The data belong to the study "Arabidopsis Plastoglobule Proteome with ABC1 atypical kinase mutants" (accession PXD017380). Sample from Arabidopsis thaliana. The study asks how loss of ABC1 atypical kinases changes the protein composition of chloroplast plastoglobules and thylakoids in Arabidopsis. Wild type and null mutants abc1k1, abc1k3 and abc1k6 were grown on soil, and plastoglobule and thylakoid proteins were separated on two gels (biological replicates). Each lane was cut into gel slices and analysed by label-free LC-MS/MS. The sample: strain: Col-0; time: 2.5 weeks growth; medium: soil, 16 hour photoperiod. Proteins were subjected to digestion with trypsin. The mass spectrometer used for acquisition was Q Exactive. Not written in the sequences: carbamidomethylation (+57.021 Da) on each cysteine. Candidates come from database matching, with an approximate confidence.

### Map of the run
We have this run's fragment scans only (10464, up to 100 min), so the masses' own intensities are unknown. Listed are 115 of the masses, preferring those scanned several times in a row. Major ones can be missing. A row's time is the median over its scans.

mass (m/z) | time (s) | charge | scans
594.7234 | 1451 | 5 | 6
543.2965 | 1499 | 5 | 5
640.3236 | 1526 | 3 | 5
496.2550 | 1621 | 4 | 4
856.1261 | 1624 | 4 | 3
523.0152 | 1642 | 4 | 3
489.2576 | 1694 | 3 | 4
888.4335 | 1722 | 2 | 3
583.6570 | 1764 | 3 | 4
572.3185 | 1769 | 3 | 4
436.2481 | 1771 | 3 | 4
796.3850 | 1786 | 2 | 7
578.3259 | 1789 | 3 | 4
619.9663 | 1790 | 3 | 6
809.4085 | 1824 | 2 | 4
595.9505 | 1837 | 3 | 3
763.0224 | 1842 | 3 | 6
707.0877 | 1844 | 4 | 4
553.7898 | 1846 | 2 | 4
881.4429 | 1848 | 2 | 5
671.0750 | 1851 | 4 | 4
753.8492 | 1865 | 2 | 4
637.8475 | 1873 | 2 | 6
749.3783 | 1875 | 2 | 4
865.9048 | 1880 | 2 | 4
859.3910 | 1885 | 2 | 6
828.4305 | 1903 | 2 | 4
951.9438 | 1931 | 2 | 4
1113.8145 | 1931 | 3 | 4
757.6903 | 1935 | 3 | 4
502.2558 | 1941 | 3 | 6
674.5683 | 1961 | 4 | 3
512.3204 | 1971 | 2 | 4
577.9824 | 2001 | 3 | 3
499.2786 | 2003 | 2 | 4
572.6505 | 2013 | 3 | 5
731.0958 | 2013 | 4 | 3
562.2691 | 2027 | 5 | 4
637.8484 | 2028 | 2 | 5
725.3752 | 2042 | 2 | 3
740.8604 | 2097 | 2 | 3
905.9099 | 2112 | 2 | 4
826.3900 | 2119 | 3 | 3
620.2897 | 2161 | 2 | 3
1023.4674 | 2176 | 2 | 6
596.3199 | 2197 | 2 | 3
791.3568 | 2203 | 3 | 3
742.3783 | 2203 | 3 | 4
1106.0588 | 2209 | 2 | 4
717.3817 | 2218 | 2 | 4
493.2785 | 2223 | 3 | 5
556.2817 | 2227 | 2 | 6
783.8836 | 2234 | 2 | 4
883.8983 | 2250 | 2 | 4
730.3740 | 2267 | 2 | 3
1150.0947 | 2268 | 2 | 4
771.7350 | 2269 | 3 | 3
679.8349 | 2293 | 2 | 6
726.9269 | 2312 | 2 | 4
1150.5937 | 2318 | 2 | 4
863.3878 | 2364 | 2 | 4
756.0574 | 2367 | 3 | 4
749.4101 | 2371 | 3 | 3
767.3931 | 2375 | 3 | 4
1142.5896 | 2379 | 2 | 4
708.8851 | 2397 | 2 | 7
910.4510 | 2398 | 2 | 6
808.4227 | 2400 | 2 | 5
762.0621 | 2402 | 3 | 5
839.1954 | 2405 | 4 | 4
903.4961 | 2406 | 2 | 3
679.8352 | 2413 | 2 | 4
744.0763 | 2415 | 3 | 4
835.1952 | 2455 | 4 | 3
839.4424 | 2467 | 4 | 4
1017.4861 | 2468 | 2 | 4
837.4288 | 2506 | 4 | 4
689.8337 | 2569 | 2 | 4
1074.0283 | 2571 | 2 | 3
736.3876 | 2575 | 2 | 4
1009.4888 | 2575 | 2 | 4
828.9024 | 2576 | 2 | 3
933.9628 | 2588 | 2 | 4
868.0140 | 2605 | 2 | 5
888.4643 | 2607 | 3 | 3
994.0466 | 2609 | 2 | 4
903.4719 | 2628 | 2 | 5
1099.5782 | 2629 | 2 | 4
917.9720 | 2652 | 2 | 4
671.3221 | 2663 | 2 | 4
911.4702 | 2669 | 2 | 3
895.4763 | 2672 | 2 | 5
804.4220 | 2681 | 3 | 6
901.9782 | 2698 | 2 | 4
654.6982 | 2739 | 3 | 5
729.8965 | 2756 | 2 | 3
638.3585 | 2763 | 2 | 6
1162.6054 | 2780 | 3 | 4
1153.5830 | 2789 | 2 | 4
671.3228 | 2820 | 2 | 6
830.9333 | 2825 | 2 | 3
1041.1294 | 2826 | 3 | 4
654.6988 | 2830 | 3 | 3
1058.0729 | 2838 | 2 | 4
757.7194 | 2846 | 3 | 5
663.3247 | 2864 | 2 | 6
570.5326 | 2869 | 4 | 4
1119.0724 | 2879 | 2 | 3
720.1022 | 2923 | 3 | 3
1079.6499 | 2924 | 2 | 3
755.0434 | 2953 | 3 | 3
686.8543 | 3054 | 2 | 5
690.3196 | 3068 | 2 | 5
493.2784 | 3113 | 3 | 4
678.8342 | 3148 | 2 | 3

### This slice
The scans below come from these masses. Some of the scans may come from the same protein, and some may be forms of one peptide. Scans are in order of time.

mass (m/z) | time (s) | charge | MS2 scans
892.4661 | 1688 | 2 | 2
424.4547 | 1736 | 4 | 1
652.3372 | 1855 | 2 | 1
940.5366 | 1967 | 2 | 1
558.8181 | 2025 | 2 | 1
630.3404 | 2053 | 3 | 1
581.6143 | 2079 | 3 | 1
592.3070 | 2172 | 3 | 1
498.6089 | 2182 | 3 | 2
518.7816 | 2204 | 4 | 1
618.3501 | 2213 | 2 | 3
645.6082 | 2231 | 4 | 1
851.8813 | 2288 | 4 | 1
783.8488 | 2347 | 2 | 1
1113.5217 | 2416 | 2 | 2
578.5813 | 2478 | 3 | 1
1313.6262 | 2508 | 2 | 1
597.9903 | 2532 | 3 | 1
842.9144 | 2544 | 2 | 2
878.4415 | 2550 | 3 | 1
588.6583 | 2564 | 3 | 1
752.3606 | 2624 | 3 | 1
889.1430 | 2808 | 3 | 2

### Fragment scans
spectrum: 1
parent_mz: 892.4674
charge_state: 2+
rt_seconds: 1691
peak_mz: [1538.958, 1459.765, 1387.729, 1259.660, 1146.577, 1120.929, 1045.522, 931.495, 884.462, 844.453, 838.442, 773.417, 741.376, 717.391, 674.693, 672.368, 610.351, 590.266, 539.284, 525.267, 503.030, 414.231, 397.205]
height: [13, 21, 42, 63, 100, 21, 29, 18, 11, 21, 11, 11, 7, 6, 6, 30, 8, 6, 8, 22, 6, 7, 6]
Peptide call: VPEAQITNSATPTTTPR
P(correct): 0.99
Source protein: SAP domain-containing protein (AXX17_At4g45060, A0A178V0X9)
Explained peaks: 1146.577 y11; 1259.660 y12; 1387.729 y13; 672.368 y6; 1045.522 y10; 525.267 b5; 844.453 y8; 773.417 y7; 539.284 internal-PEAQI; 397.205 b4

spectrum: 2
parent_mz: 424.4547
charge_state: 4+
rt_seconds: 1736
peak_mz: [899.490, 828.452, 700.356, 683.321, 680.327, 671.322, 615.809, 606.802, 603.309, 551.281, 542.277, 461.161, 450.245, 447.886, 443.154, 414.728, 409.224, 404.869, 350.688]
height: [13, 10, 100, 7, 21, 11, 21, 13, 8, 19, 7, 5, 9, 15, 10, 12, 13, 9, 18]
Peptide call: TSFEEW[+15.9949]AKPGHFSR
P(correct): 0.90
Source protein: Photosystem I P700 chlorophyll a apoprotein A1 (psaA, P56766)
Explained peaks: 700.356 y6; 680.327 y11^2; 615.809 y10^2; 551.281 y9^2; 606.802 y10-H2O^2; 409.224 y3; 899.490 y8; 414.728 y7^2; 671.322 y11-H2O^2; 828.452 y7; 450.245 y8^2; 603.309 y5; 683.321 y6-NH3; 542.277 y9-H2O^2

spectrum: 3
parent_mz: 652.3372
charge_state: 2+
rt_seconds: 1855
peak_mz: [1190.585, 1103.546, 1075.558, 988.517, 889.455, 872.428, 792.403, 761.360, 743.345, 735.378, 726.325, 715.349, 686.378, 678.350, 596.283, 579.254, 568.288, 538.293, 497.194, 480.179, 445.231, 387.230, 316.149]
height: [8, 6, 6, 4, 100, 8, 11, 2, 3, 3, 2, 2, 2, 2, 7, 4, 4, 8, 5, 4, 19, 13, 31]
Peptide call: ISDVPGGNGNVFK
P(correct): 0.99
Source protein: Probable methyltransferase PMT21 (ERD3, Q94II3)
Explained peaks: 889.455 y9; 316.149 b3; 445.231 y9^2; 792.403 y8; 872.428 y9-NH3; 1190.585 y12; 1103.546 y11; 988.517 y10; 735.378 y7; 678.350 y6

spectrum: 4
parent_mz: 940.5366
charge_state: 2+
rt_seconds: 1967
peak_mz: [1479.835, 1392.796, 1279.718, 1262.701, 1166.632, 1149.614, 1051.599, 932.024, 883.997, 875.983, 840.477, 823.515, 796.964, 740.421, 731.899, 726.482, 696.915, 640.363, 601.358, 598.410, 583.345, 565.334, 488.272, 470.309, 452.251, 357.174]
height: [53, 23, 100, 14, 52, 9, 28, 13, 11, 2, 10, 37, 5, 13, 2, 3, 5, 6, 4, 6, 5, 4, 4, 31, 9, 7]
Peptide call: ISSLSILDNNPQKPVVR
P(correct): 0.99
Source protein: Alpha-glucan phosphorylase 2, cytosolic (PHS2, Q9SD76)
Explained peaks: 1279.718 y11; 1479.835 y13; 1166.632 y10; 823.515 y7; 470.309 y4; 1051.599 y9; 1392.796 y12; 1262.701 y11-NH3; 740.421 y13^2; 932.024 precursor-NH3^2; 883.997 y16^2; 840.477 y15^2; 1149.614 y10-NH3; 640.363 y11^2; 598.410 y5; 796.964 y14^2; 583.345 b6-H2O; 488.272 b5; 601.358 b6; 731.899 y13-NH3^2

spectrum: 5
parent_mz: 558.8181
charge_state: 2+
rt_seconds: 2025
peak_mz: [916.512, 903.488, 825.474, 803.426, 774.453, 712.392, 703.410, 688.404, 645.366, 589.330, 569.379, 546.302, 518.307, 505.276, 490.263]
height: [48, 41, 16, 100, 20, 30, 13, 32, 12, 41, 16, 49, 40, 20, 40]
Peptide call: SLIDVVSQQK
P(correct): 0.99
Source protein: Cellulose synthase-like protein G3 (CSLG3, Q0WVN5)
Explained peaks: 803.426 y7; 916.512 y8; 589.330 y5; 490.263 y4; 688.404 y6

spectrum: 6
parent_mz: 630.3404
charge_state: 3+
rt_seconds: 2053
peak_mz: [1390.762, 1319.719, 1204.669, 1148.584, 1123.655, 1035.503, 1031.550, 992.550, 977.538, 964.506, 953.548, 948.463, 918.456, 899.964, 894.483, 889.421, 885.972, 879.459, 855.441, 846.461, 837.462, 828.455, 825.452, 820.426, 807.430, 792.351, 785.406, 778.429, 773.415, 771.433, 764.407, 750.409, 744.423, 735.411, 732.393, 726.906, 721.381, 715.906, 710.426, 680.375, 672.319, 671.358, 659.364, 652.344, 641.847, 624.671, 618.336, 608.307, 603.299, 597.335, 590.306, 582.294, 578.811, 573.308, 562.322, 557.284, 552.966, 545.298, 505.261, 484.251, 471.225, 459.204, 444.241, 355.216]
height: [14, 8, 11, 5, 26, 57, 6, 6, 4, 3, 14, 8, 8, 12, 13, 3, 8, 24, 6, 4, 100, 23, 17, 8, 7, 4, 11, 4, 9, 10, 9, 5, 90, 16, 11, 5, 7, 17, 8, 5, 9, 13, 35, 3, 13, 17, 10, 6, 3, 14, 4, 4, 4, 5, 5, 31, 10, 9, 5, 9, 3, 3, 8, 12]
Peptide call: TNWGIGHGIKDILEAHK
P(correct): 0.99
Source protein: Photosystem I P700 chlorophyll a apoprotein A1 (psaA, P56766)
Explained peaks: 837.462 y15^2; 744.423 y14^2; 659.364 y12^2; 1123.655 y10; 828.455 y15-H2O^2; 825.452 y7; 715.906 y13^2; 624.671 precursor-NH3^3; 735.411 y14-H2O^2; 597.335 y5; 953.548 y8; 894.483 y16^2; 355.216 y3; 484.251 y4; 918.456 b9-H2O; 885.972 y16-NH3^2; 710.426 y6; 807.430 y7-H2O; 562.322 y10^2; 590.306 b11^2; 459.204 b4
Probable second peptide in the scan: ILSYLDPSEPK, charge 2, m/z 631.34; its peaks: 672.319 y6; 785.406 y7; 1035.503 y9; 1148.584 y10

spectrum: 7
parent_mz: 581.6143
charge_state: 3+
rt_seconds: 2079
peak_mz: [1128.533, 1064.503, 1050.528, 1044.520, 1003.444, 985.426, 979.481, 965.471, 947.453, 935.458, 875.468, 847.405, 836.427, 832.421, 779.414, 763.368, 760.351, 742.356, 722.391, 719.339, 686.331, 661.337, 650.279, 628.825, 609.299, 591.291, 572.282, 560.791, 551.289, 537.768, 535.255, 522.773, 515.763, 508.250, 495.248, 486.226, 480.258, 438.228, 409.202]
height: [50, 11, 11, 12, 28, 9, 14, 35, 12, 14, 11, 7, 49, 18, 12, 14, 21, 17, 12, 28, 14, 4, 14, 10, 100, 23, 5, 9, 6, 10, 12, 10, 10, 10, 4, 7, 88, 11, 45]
Peptide call: EEIDKYEGGLEAFSR
P(correct): 0.99
Source protein: 1,4-alpha-glucan-branching enzyme 2-2, chloroplastic/amyloplastic (SBE2.2, Q9LZS3)
Explained peaks: 609.299 y5; 480.258 y4; 1128.533 y10; 836.427 y8; 965.471 y9; 1003.444 b9-H2O; 591.291 y5-H2O; 760.351 b6-H2O; 686.331 y12^2; 947.453 y9-H2O; 779.414 y7; 722.391 y6; 628.825 y11^2

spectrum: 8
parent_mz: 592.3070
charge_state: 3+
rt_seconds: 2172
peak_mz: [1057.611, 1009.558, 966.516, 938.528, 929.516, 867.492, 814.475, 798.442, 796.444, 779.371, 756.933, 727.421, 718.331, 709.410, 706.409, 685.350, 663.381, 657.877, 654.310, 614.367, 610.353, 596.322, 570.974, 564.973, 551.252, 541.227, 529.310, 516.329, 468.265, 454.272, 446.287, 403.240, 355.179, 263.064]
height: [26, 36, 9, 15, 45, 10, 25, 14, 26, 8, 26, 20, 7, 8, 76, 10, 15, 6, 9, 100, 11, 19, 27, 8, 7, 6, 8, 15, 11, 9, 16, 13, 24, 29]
Peptide call: M[+15.9949]DTPSGIKDSIPAWIK
P(correct): 0.90
Source protein: 1,4-alpha-glucan-branching enzyme 2-2, chloroplastic/amyloplastic (SBE2.2, Q9LZS3) (or a close relative)
Explained peaks: 614.367 y5; 706.409 y13^2; 929.516 y8; 570.974 precursor-CH4SO^3; 1057.611 y9; 756.933 y14^2; 814.475 y7; 355.179 internal-PAW; 446.287 y3; 468.265 internal-IPAW; 654.310 b7-CH4SO; 529.310 y9^2; 657.877 y12^2; 541.227 b6-CH4SO
Probable second peptide in the scan: FDYEPIAAASLGQVHR, charge 3, m/z 591.97; its peaks: 709.410 y6; 796.444 y7; 867.492 y8; 938.528 y9; 1009.558 y10

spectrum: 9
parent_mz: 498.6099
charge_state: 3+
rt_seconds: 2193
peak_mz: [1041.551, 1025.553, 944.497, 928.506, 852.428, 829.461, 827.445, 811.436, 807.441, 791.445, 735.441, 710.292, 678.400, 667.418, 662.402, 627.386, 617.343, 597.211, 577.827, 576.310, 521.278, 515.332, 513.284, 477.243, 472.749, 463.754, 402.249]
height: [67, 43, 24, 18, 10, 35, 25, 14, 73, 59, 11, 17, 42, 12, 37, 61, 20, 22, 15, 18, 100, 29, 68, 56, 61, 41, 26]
Peptide call: EIPLPH[+15.9949]EFILNR
P(correct): 0.70
Source protein: Photosystem I P700 chlorophyll a apoprotein A1 (psaA, P56766), if the peptide is right
Explained peaks: 521.278 y8^2; 1041.551 y8; 472.749 y7^2; 791.445 y6; 662.402 y5; 515.332 y4; 402.249 y3; 944.497 y7; 617.343 y10-H2O^2; 577.827 y9^2

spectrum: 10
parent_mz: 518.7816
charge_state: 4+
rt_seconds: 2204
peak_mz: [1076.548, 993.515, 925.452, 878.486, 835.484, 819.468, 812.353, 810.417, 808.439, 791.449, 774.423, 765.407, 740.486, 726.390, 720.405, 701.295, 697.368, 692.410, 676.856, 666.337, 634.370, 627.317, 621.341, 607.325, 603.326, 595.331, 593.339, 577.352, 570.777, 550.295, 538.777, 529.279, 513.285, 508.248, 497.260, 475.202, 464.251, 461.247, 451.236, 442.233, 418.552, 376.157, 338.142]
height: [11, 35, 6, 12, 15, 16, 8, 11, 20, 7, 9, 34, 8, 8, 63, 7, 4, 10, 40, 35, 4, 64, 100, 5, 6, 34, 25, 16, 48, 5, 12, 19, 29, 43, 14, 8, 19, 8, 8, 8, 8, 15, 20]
Peptide call: AHELGLVVLM[+15.9949]DIVHSHASK
P(correct): 0.99
Source protein: 1,4-alpha-glucan-branching enzyme 2-2, chloroplastic/amyloplastic (SBE2.2, Q9LZS3) (or a close relative)
Explained peaks: 621.341 b6; 627.317 y11^2; 720.405 b7; 570.777 y10^2; 508.248 b5; 676.856 y12^2; 666.337 y6; 993.515 y9; 765.407 y7; 593.339 a6; 338.142 b3; 529.279 y5; 819.468 b8; 376.157 internal-LM[+15.9949]D; 497.260 y9^2; 538.777 y10-CH4SO^2; 878.486 y8; 1076.548 y10-CH4SO; 692.410 a7; 774.423 y14-NH3^2; 442.233 y4; 451.236 b4; 418.552 y11^3; 726.390 y13^2; 603.326 b6-H2O

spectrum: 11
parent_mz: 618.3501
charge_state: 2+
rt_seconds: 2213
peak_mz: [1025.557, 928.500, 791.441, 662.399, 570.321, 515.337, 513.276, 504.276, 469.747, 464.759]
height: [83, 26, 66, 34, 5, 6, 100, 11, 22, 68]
Peptide call: PLPHEFILNR
P(correct): 0.99
Source protein: Photosystem I P700 chlorophyll a apoprotein A1 (psaA, P56766)
Explained peaks: 513.276 y8^2; 1025.557 y8; 464.759 y7^2; 791.441 y6; 662.399 y5; 928.500 y7; 504.276 y8-H2O^2; 515.337 y4

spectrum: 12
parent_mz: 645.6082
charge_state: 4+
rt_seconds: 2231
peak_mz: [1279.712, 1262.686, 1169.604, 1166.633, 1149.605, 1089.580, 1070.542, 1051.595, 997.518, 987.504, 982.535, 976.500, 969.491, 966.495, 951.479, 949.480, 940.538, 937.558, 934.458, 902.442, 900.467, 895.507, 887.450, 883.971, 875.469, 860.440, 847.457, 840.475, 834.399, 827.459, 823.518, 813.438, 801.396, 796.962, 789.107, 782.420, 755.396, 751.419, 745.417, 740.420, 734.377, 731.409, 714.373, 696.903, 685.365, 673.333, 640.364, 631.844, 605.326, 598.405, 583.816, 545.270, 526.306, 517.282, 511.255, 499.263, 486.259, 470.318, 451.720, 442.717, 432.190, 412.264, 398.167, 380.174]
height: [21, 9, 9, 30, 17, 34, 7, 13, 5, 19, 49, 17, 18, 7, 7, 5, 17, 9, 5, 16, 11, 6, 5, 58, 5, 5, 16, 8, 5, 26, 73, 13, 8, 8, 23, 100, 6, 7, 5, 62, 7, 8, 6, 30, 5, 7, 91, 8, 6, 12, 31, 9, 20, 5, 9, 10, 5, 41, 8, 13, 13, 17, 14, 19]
Relative to scan 4, this peptide measures about 699.35 Da heavier. The peaks in common include scan 4's y7, y9, y10, y11, y11^2, y13^2, y14^2 and y15^2.
Peptide call: VDLEDKISSLSILDNNPQKPVVR
P(correct): 0.99
Source protein: Alpha-glucan phosphorylase 2, cytosolic (PHS2, Q9SD76)
Explained peaks: 640.364 y11^2; 823.518 y7; 740.420 y13^2; 470.318 y4; 583.816 y10^2; 696.903 y12^2; 1166.633 y10; 827.459 y22^3; 789.107 y21^3; 1279.712 y11; 526.306 y9^2; 987.504 b9; 969.491 b9-H2O; 1149.605 y10-NH3; 940.538 y17^2; 412.264 y7^2; 1051.595 y9; 813.438 b7; 598.405 y5; 900.467 b8; 1262.686 y11-NH3; 1169.604 b11-H2O; 937.558 y8; 840.475 y15^2; 731.409 y13-H2O^2; 631.844 y11-NH3^2; 796.962 y14^2; 751.419 y20^3; 875.469 y16-NH3^2; 486.259 internal-LEDK

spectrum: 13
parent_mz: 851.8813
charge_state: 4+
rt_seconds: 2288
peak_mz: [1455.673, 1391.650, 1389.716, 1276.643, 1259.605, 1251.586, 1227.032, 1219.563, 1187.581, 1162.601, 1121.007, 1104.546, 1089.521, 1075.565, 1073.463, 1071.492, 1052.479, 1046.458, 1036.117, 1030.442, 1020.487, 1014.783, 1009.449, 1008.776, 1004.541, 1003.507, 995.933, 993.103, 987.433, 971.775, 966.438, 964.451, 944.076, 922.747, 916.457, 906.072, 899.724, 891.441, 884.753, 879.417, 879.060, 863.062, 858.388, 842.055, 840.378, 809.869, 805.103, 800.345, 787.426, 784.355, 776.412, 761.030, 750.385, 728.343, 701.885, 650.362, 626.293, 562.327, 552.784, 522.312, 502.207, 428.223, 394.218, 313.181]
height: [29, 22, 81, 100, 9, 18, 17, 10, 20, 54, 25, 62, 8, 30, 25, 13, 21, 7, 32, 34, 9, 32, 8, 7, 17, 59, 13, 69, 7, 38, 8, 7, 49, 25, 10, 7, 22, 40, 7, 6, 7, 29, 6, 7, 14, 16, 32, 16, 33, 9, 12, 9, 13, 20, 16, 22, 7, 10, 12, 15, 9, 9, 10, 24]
Peptide call: GLQEFDQAM[+15.9949]QHLEENYGFM[+15.9949]TSEHQFISR
P(correct): 0.99
Source protein: 1,4-alpha-glucan-branching enzyme 2-2, chloroplastic/amyloplastic (SBE2.2, Q9LZS3)
Explained peaks: 993.103 y24^3; 1104.546 y9; 1003.507 y8; 944.076 y23^3; 787.426 y6; 1036.117 y25^3; 863.062 y21^3; 1455.673 y12; 1121.007 y18^2; 650.362 y5; 1052.479 y17^2; 1187.581 y10-CH4SO; 728.343 y12^2; 1251.586 y10; 800.345 b7-H2O; 809.869 y13^2; 522.312 y4; 995.933 y16^2; 552.784 y9^2; 394.218 y6^2; 916.457 y7; 987.433 y16-NH3^2; 626.293 y10^2; 858.388 y14-NH3^2

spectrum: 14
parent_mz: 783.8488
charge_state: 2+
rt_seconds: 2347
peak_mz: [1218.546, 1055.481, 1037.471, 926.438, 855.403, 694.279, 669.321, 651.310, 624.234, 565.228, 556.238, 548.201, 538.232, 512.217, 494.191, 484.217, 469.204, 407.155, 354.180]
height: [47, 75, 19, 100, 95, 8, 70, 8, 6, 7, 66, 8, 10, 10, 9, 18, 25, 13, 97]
Peptide call: FSNYEAWLSDPTH
P(correct): 0.99
Source protein: Photosystem I P700 chlorophyll a apoprotein A1 (psaA, P56766)
Explained peaks: 926.438 y8; 354.180 y3; 855.403 y7; 1055.481 y9; 669.321 y6; 556.238 y5; 1218.546 y10; 469.204 y4; 1037.471 y9-H2O; 484.217 a4; 407.155 internal-NYE; 512.217 b4; 538.232 y5-H2O; 494.191 internal-SNYE; 651.310 y6-H2O; 694.279 b6-H2O; 624.234 b5-NH3

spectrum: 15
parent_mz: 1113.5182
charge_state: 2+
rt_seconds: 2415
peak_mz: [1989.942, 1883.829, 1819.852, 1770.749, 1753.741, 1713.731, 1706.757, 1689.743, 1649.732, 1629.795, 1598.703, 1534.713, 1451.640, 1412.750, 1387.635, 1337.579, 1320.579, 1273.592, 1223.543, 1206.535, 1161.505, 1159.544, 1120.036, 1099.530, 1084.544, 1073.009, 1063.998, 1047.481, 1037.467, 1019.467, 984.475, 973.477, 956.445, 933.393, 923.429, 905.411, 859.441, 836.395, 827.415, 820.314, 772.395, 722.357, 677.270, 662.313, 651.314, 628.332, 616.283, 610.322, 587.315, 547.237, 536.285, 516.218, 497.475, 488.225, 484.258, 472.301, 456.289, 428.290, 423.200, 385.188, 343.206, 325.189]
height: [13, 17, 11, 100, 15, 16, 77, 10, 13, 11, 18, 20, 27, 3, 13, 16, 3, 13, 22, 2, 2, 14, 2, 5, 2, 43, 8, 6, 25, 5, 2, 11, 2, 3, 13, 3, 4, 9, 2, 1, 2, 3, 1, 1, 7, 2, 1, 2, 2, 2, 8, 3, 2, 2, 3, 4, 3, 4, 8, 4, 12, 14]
Peptide call: AASLIGDFNNWNSNADIM[+15.9949]TR
P(correct): 0.99
Source protein: 1,4-alpha-glucan-branching enzyme 2-2, chloroplastic/amyloplastic (SBE2.2, Q9LZS3)
Explained peaks: 1770.749 y15; 1706.757 y15-CH4SO; 1451.640 y12; 1037.467 y9; 1223.543 y10; 1534.713 y13-CH4SO; 1598.703 y13; 1883.829 y16; 1337.579 y11; 1713.731 y14; 1753.741 y15-NH3; 1159.544 y10-CH4SO; 325.189 b4-H2O; 1273.592 y11-CH4SO; 1387.635 y12-CH4SO; 1649.732 y14-CH4SO; 923.429 y8; 973.477 y9-CH4SO; 836.395 y7; 536.285 y4; 423.200 y3; 651.314 y5; 1019.467 y9-H2O; 428.290 a5; 722.357 y6; 1320.579 y11-NH3; 456.289 b5; 905.411 y8-H2O; 587.315 y5-CH4SO; 1206.535 y10-NH3; 772.395 y7-CH4SO; 628.332 b7; 610.322 b7-H2O

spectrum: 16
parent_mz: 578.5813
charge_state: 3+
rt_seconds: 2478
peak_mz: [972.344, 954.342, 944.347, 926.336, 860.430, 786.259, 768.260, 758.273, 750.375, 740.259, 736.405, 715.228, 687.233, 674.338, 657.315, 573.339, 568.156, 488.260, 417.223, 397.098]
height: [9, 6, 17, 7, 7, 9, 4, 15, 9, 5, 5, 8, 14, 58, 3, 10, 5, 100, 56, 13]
Peptide call: no confident match

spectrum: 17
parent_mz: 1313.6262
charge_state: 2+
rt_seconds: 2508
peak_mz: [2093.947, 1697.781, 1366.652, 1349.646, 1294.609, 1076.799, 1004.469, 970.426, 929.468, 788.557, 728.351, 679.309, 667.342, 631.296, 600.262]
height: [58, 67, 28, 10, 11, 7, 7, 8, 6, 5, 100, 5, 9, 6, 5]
Peptide call: FSVQAPGEIPFNGIYYDPPEEEK
P(correct): 0.60
Source protein: 1,4-alpha-glucan-branching enzyme 2-2, chloroplastic/amyloplastic (SBE2.2, Q9LZS3), if the peptide is right
Explained peaks: 728.351 y6; 1697.781 y14; 929.468 b9; 631.296 y5

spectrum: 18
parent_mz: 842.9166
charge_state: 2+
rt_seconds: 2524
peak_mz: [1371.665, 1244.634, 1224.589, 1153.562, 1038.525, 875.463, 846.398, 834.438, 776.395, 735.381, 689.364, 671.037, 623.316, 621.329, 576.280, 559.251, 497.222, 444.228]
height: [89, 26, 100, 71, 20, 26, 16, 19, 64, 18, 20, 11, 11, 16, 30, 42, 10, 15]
Peptide call: AELFADYVSIW[+31.9898]PNK
P(correct): 0.85
Source protein: Alpha-glucan phosphorylase 2, cytosolic (PHS2, Q9SD76)
Explained peaks: 1224.589 y10; 1371.665 y11; 1153.562 y9; 776.395 y6; 559.251 y4-NH3; 576.280 y4; 875.463 y7; 1038.525 y8; 689.364 y5

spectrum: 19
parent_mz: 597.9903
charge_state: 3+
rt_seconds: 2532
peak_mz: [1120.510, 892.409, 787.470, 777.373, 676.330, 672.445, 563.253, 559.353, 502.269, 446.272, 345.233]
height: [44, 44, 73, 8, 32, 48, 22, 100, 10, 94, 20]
Peptide call: TDKW[+31.9898]ITDLDLLTGLR
P(correct): 0.85
Source protein: Alpha-glucan phosphorylase 2, cytosolic (PHS2, Q9SD76)
Explained peaks: 559.353 y5; 446.272 y4; 787.470 y7; 672.445 y6; 1120.510 b9; 892.409 b7; 676.330 b5; 563.253 b4; 777.373 b6

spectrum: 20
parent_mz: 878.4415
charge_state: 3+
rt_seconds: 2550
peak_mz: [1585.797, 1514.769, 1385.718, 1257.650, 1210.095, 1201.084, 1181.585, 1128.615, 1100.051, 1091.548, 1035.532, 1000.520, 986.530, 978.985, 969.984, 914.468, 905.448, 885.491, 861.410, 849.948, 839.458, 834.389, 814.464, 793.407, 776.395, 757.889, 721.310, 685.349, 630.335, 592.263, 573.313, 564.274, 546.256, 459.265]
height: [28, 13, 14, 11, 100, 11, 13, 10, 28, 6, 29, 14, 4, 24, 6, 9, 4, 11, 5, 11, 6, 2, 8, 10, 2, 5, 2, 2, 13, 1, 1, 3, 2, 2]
Peptide call: TLGYELEEIAEQEKDAALGNGGLGR
P(correct): 0.99
Source protein: Alpha-glucan phosphorylase 2, cytosolic (PHS2, Q9SD76)
Explained peaks: 1210.095 y23^2; 1035.532 y20^2; 1100.051 y21^2; 1585.797 y16; 978.985 y19^2; 1385.718 y14; 1000.520 y11; 1514.769 y15; 1181.585 y22^2; 630.335 y7; 885.491 y10; 1201.084 y23-H2O^2; 849.948 y17^2; 1257.650 y13; 793.407 y16^2; 1128.615 y12; 914.468 y18^2; 814.464 y9; 969.984 y19-H2O^2; 1091.548 y21-NH3^2; 757.889 y15^2; 564.274 b5; 546.256 b5-H2O; 459.265 y5; 573.313 y6

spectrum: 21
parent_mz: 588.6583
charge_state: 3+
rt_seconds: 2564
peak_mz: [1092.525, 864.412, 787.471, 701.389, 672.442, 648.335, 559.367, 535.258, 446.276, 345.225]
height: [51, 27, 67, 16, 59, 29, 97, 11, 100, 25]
Against scan 19, the neutral mass is about 28.00 Da lighter. Shared peaks include that scan's y4, y6 and y7. Moved by the same mass: that scan's b4 to 535.258, b5 to 648.335, b7 to 864.412, b9 to 1092.525.
Peptide call: TDKW[+3.9949]ITDLDLLTGLR
P(correct): 0.85
Source protein: Alpha-glucan phosphorylase 2, cytosolic (PHS2, Q9SD76)
Explained peaks: 446.276 y4; 787.471 y7; 672.442 y6; 1092.525 b9; 648.335 b5; 864.412 b7; 345.225 y3; 701.389 y12-H2O^2; 535.258 b4

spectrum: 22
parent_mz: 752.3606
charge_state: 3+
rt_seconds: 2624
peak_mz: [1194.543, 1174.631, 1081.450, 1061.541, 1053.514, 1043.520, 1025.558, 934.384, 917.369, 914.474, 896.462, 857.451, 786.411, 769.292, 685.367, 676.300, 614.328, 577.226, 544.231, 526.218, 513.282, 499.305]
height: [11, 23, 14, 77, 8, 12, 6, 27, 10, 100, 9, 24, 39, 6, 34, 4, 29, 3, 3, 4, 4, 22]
Peptide call: EEVGEENFFLFGATADQVPR
P(correct): 0.99
Source protein: Alpha-glucan phosphorylase 2, cytosolic (PHS2, Q9SD76)
Explained peaks: 914.474 y9; 1061.541 y10; 786.411 y7; 685.367 y6; 614.328 y5; 934.384 b8; 857.451 y8; 1174.631 y11; 499.305 y4; 1081.450 b9; 1043.520 y10-H2O; 1194.543 b10; 917.369 b8-NH3; 896.462 y9-H2O; 769.292 b7-H2O; 526.218 b5-H2O; 544.231 b5

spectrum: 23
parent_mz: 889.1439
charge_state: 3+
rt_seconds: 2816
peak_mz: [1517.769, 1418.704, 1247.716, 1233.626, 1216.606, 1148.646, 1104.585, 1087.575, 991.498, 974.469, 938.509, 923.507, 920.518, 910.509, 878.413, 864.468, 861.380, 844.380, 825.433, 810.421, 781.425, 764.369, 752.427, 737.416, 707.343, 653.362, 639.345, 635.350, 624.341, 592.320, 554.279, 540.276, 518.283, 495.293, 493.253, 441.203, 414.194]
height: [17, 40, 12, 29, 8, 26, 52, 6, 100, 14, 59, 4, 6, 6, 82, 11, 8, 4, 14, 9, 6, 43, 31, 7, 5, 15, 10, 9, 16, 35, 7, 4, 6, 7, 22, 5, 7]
Peptide call: IGPSAQVVWPIVGQEILNGDVGGGFR
P(correct): 0.99
Source protein: Photosystem I P700 chlorophyll a apoprotein A1 (psaA, P56766)
Explained peaks: 991.498 y10; 878.413 y9; 938.509 b9; 1104.585 y11; 764.369 y8; 1418.704 y14; 592.320 y6; 752.427 b8; 1233.626 y12; 1148.646 b11; 493.253 y5; 1517.769 y15; 653.362 b7; 974.469 y10-NH3; 1247.716 b12; 635.350 b7-H2O; 1216.606 y12-NH3; 861.380 y9-NH3; 495.293 internal-PIVGQ; 910.509 a9; 707.343 y7

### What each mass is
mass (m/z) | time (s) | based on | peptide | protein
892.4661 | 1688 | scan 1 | VPEAQITNSATPTTTPR | SAP domain-containing protein (A0A178V0X9)
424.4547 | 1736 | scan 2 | TSFEEW[+15.9949]AKPGHFSR | psaA
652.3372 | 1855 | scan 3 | ISDVPGGNGNVFK | ERD3
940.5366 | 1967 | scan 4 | ISSLSILDNNPQKPVVR | PHS2
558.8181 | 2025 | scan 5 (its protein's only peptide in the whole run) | SLIDVVSQQK | CSLG3 (rests on one peptide)
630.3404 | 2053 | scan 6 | TNWGIGHGIKDILEAHK | psaA
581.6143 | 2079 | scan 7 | EEIDKYEGGLEAFSR | SBE2.2
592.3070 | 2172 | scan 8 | M[+15.9949]DTPSGIKDSIPAWIK | SBE2.2 (or a close relative)
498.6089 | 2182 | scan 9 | EIPLPH[+15.9949]EFILNR (uncertain) | psaA, if the peptide is right
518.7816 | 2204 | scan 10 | AHELGLVVLM[+15.9949]DIVHSHASK | SBE2.2 (or a close relative)
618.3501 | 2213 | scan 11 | PLPHEFILNR | psaA
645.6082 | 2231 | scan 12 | VDLEDKISSLSILDNNPQKPVVR | PHS2
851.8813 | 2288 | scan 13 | GLQEFDQAM[+15.9949]QHLEENYGFM[+15.9949]TSEHQFISR | SBE2.2
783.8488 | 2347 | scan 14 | FSNYEAWLSDPTH | psaA
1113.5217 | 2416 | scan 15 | AASLIGDFNNWNSNADIM[+15.9949]TR | SBE2.2
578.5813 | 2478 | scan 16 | unknown | -
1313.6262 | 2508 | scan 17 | FSVQAPGEIPFNGIYYDPPEEEK (uncertain) | SBE2.2, if the peptide is right
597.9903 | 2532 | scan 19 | TDKW[+31.9898]ITDLDLLTGLR | PHS2
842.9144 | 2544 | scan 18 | AELFADYVSIW[+31.9898]PNK | PHS2
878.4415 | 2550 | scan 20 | TLGYELEEIAEQEKDAALGNGGLGR | PHS2
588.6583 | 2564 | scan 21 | TDKW[+3.9949]ITDLDLLTGLR | PHS2
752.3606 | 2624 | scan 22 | EEVGEENFFLFGATADQVPR | PHS2
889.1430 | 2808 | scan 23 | IGPSAQVVWPIVGQEILNGDVGGGFR | psaA

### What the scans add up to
- Scans 2, 6, 11, 14 and 23: 5 peptides of Photosystem I P700 chlorophyll a apoprotein A1 (psaA, P56766). These scans cover residues 21-34, 95-133, 235-244 and 311-327 of its 750 residues. Scan 9 may belong here too.
- Scans 4, 12, 18, 19, 20, 21 and 22: 6 peptides of Alpha-glucan phosphorylase 2, cytosolic (PHS2, Q9SD76). These scans cover residues 117-141, 421-443, 468-481, 512-526 and 708-727 of its 841 residues.
- Scans 7, 8, 10, 13 and 15: 5 peptides of 1,4-alpha-glucan-branching enzyme 2-2, chloroplastic/amyloplastic (SBE2.2, Q9LZS3). These scans cover residues 151-165, 190-209, 239-254, 370-388 and 683-710 of its 805 residues. 2 of the peptides could also come from a close relative. Scan 17 may belong here too.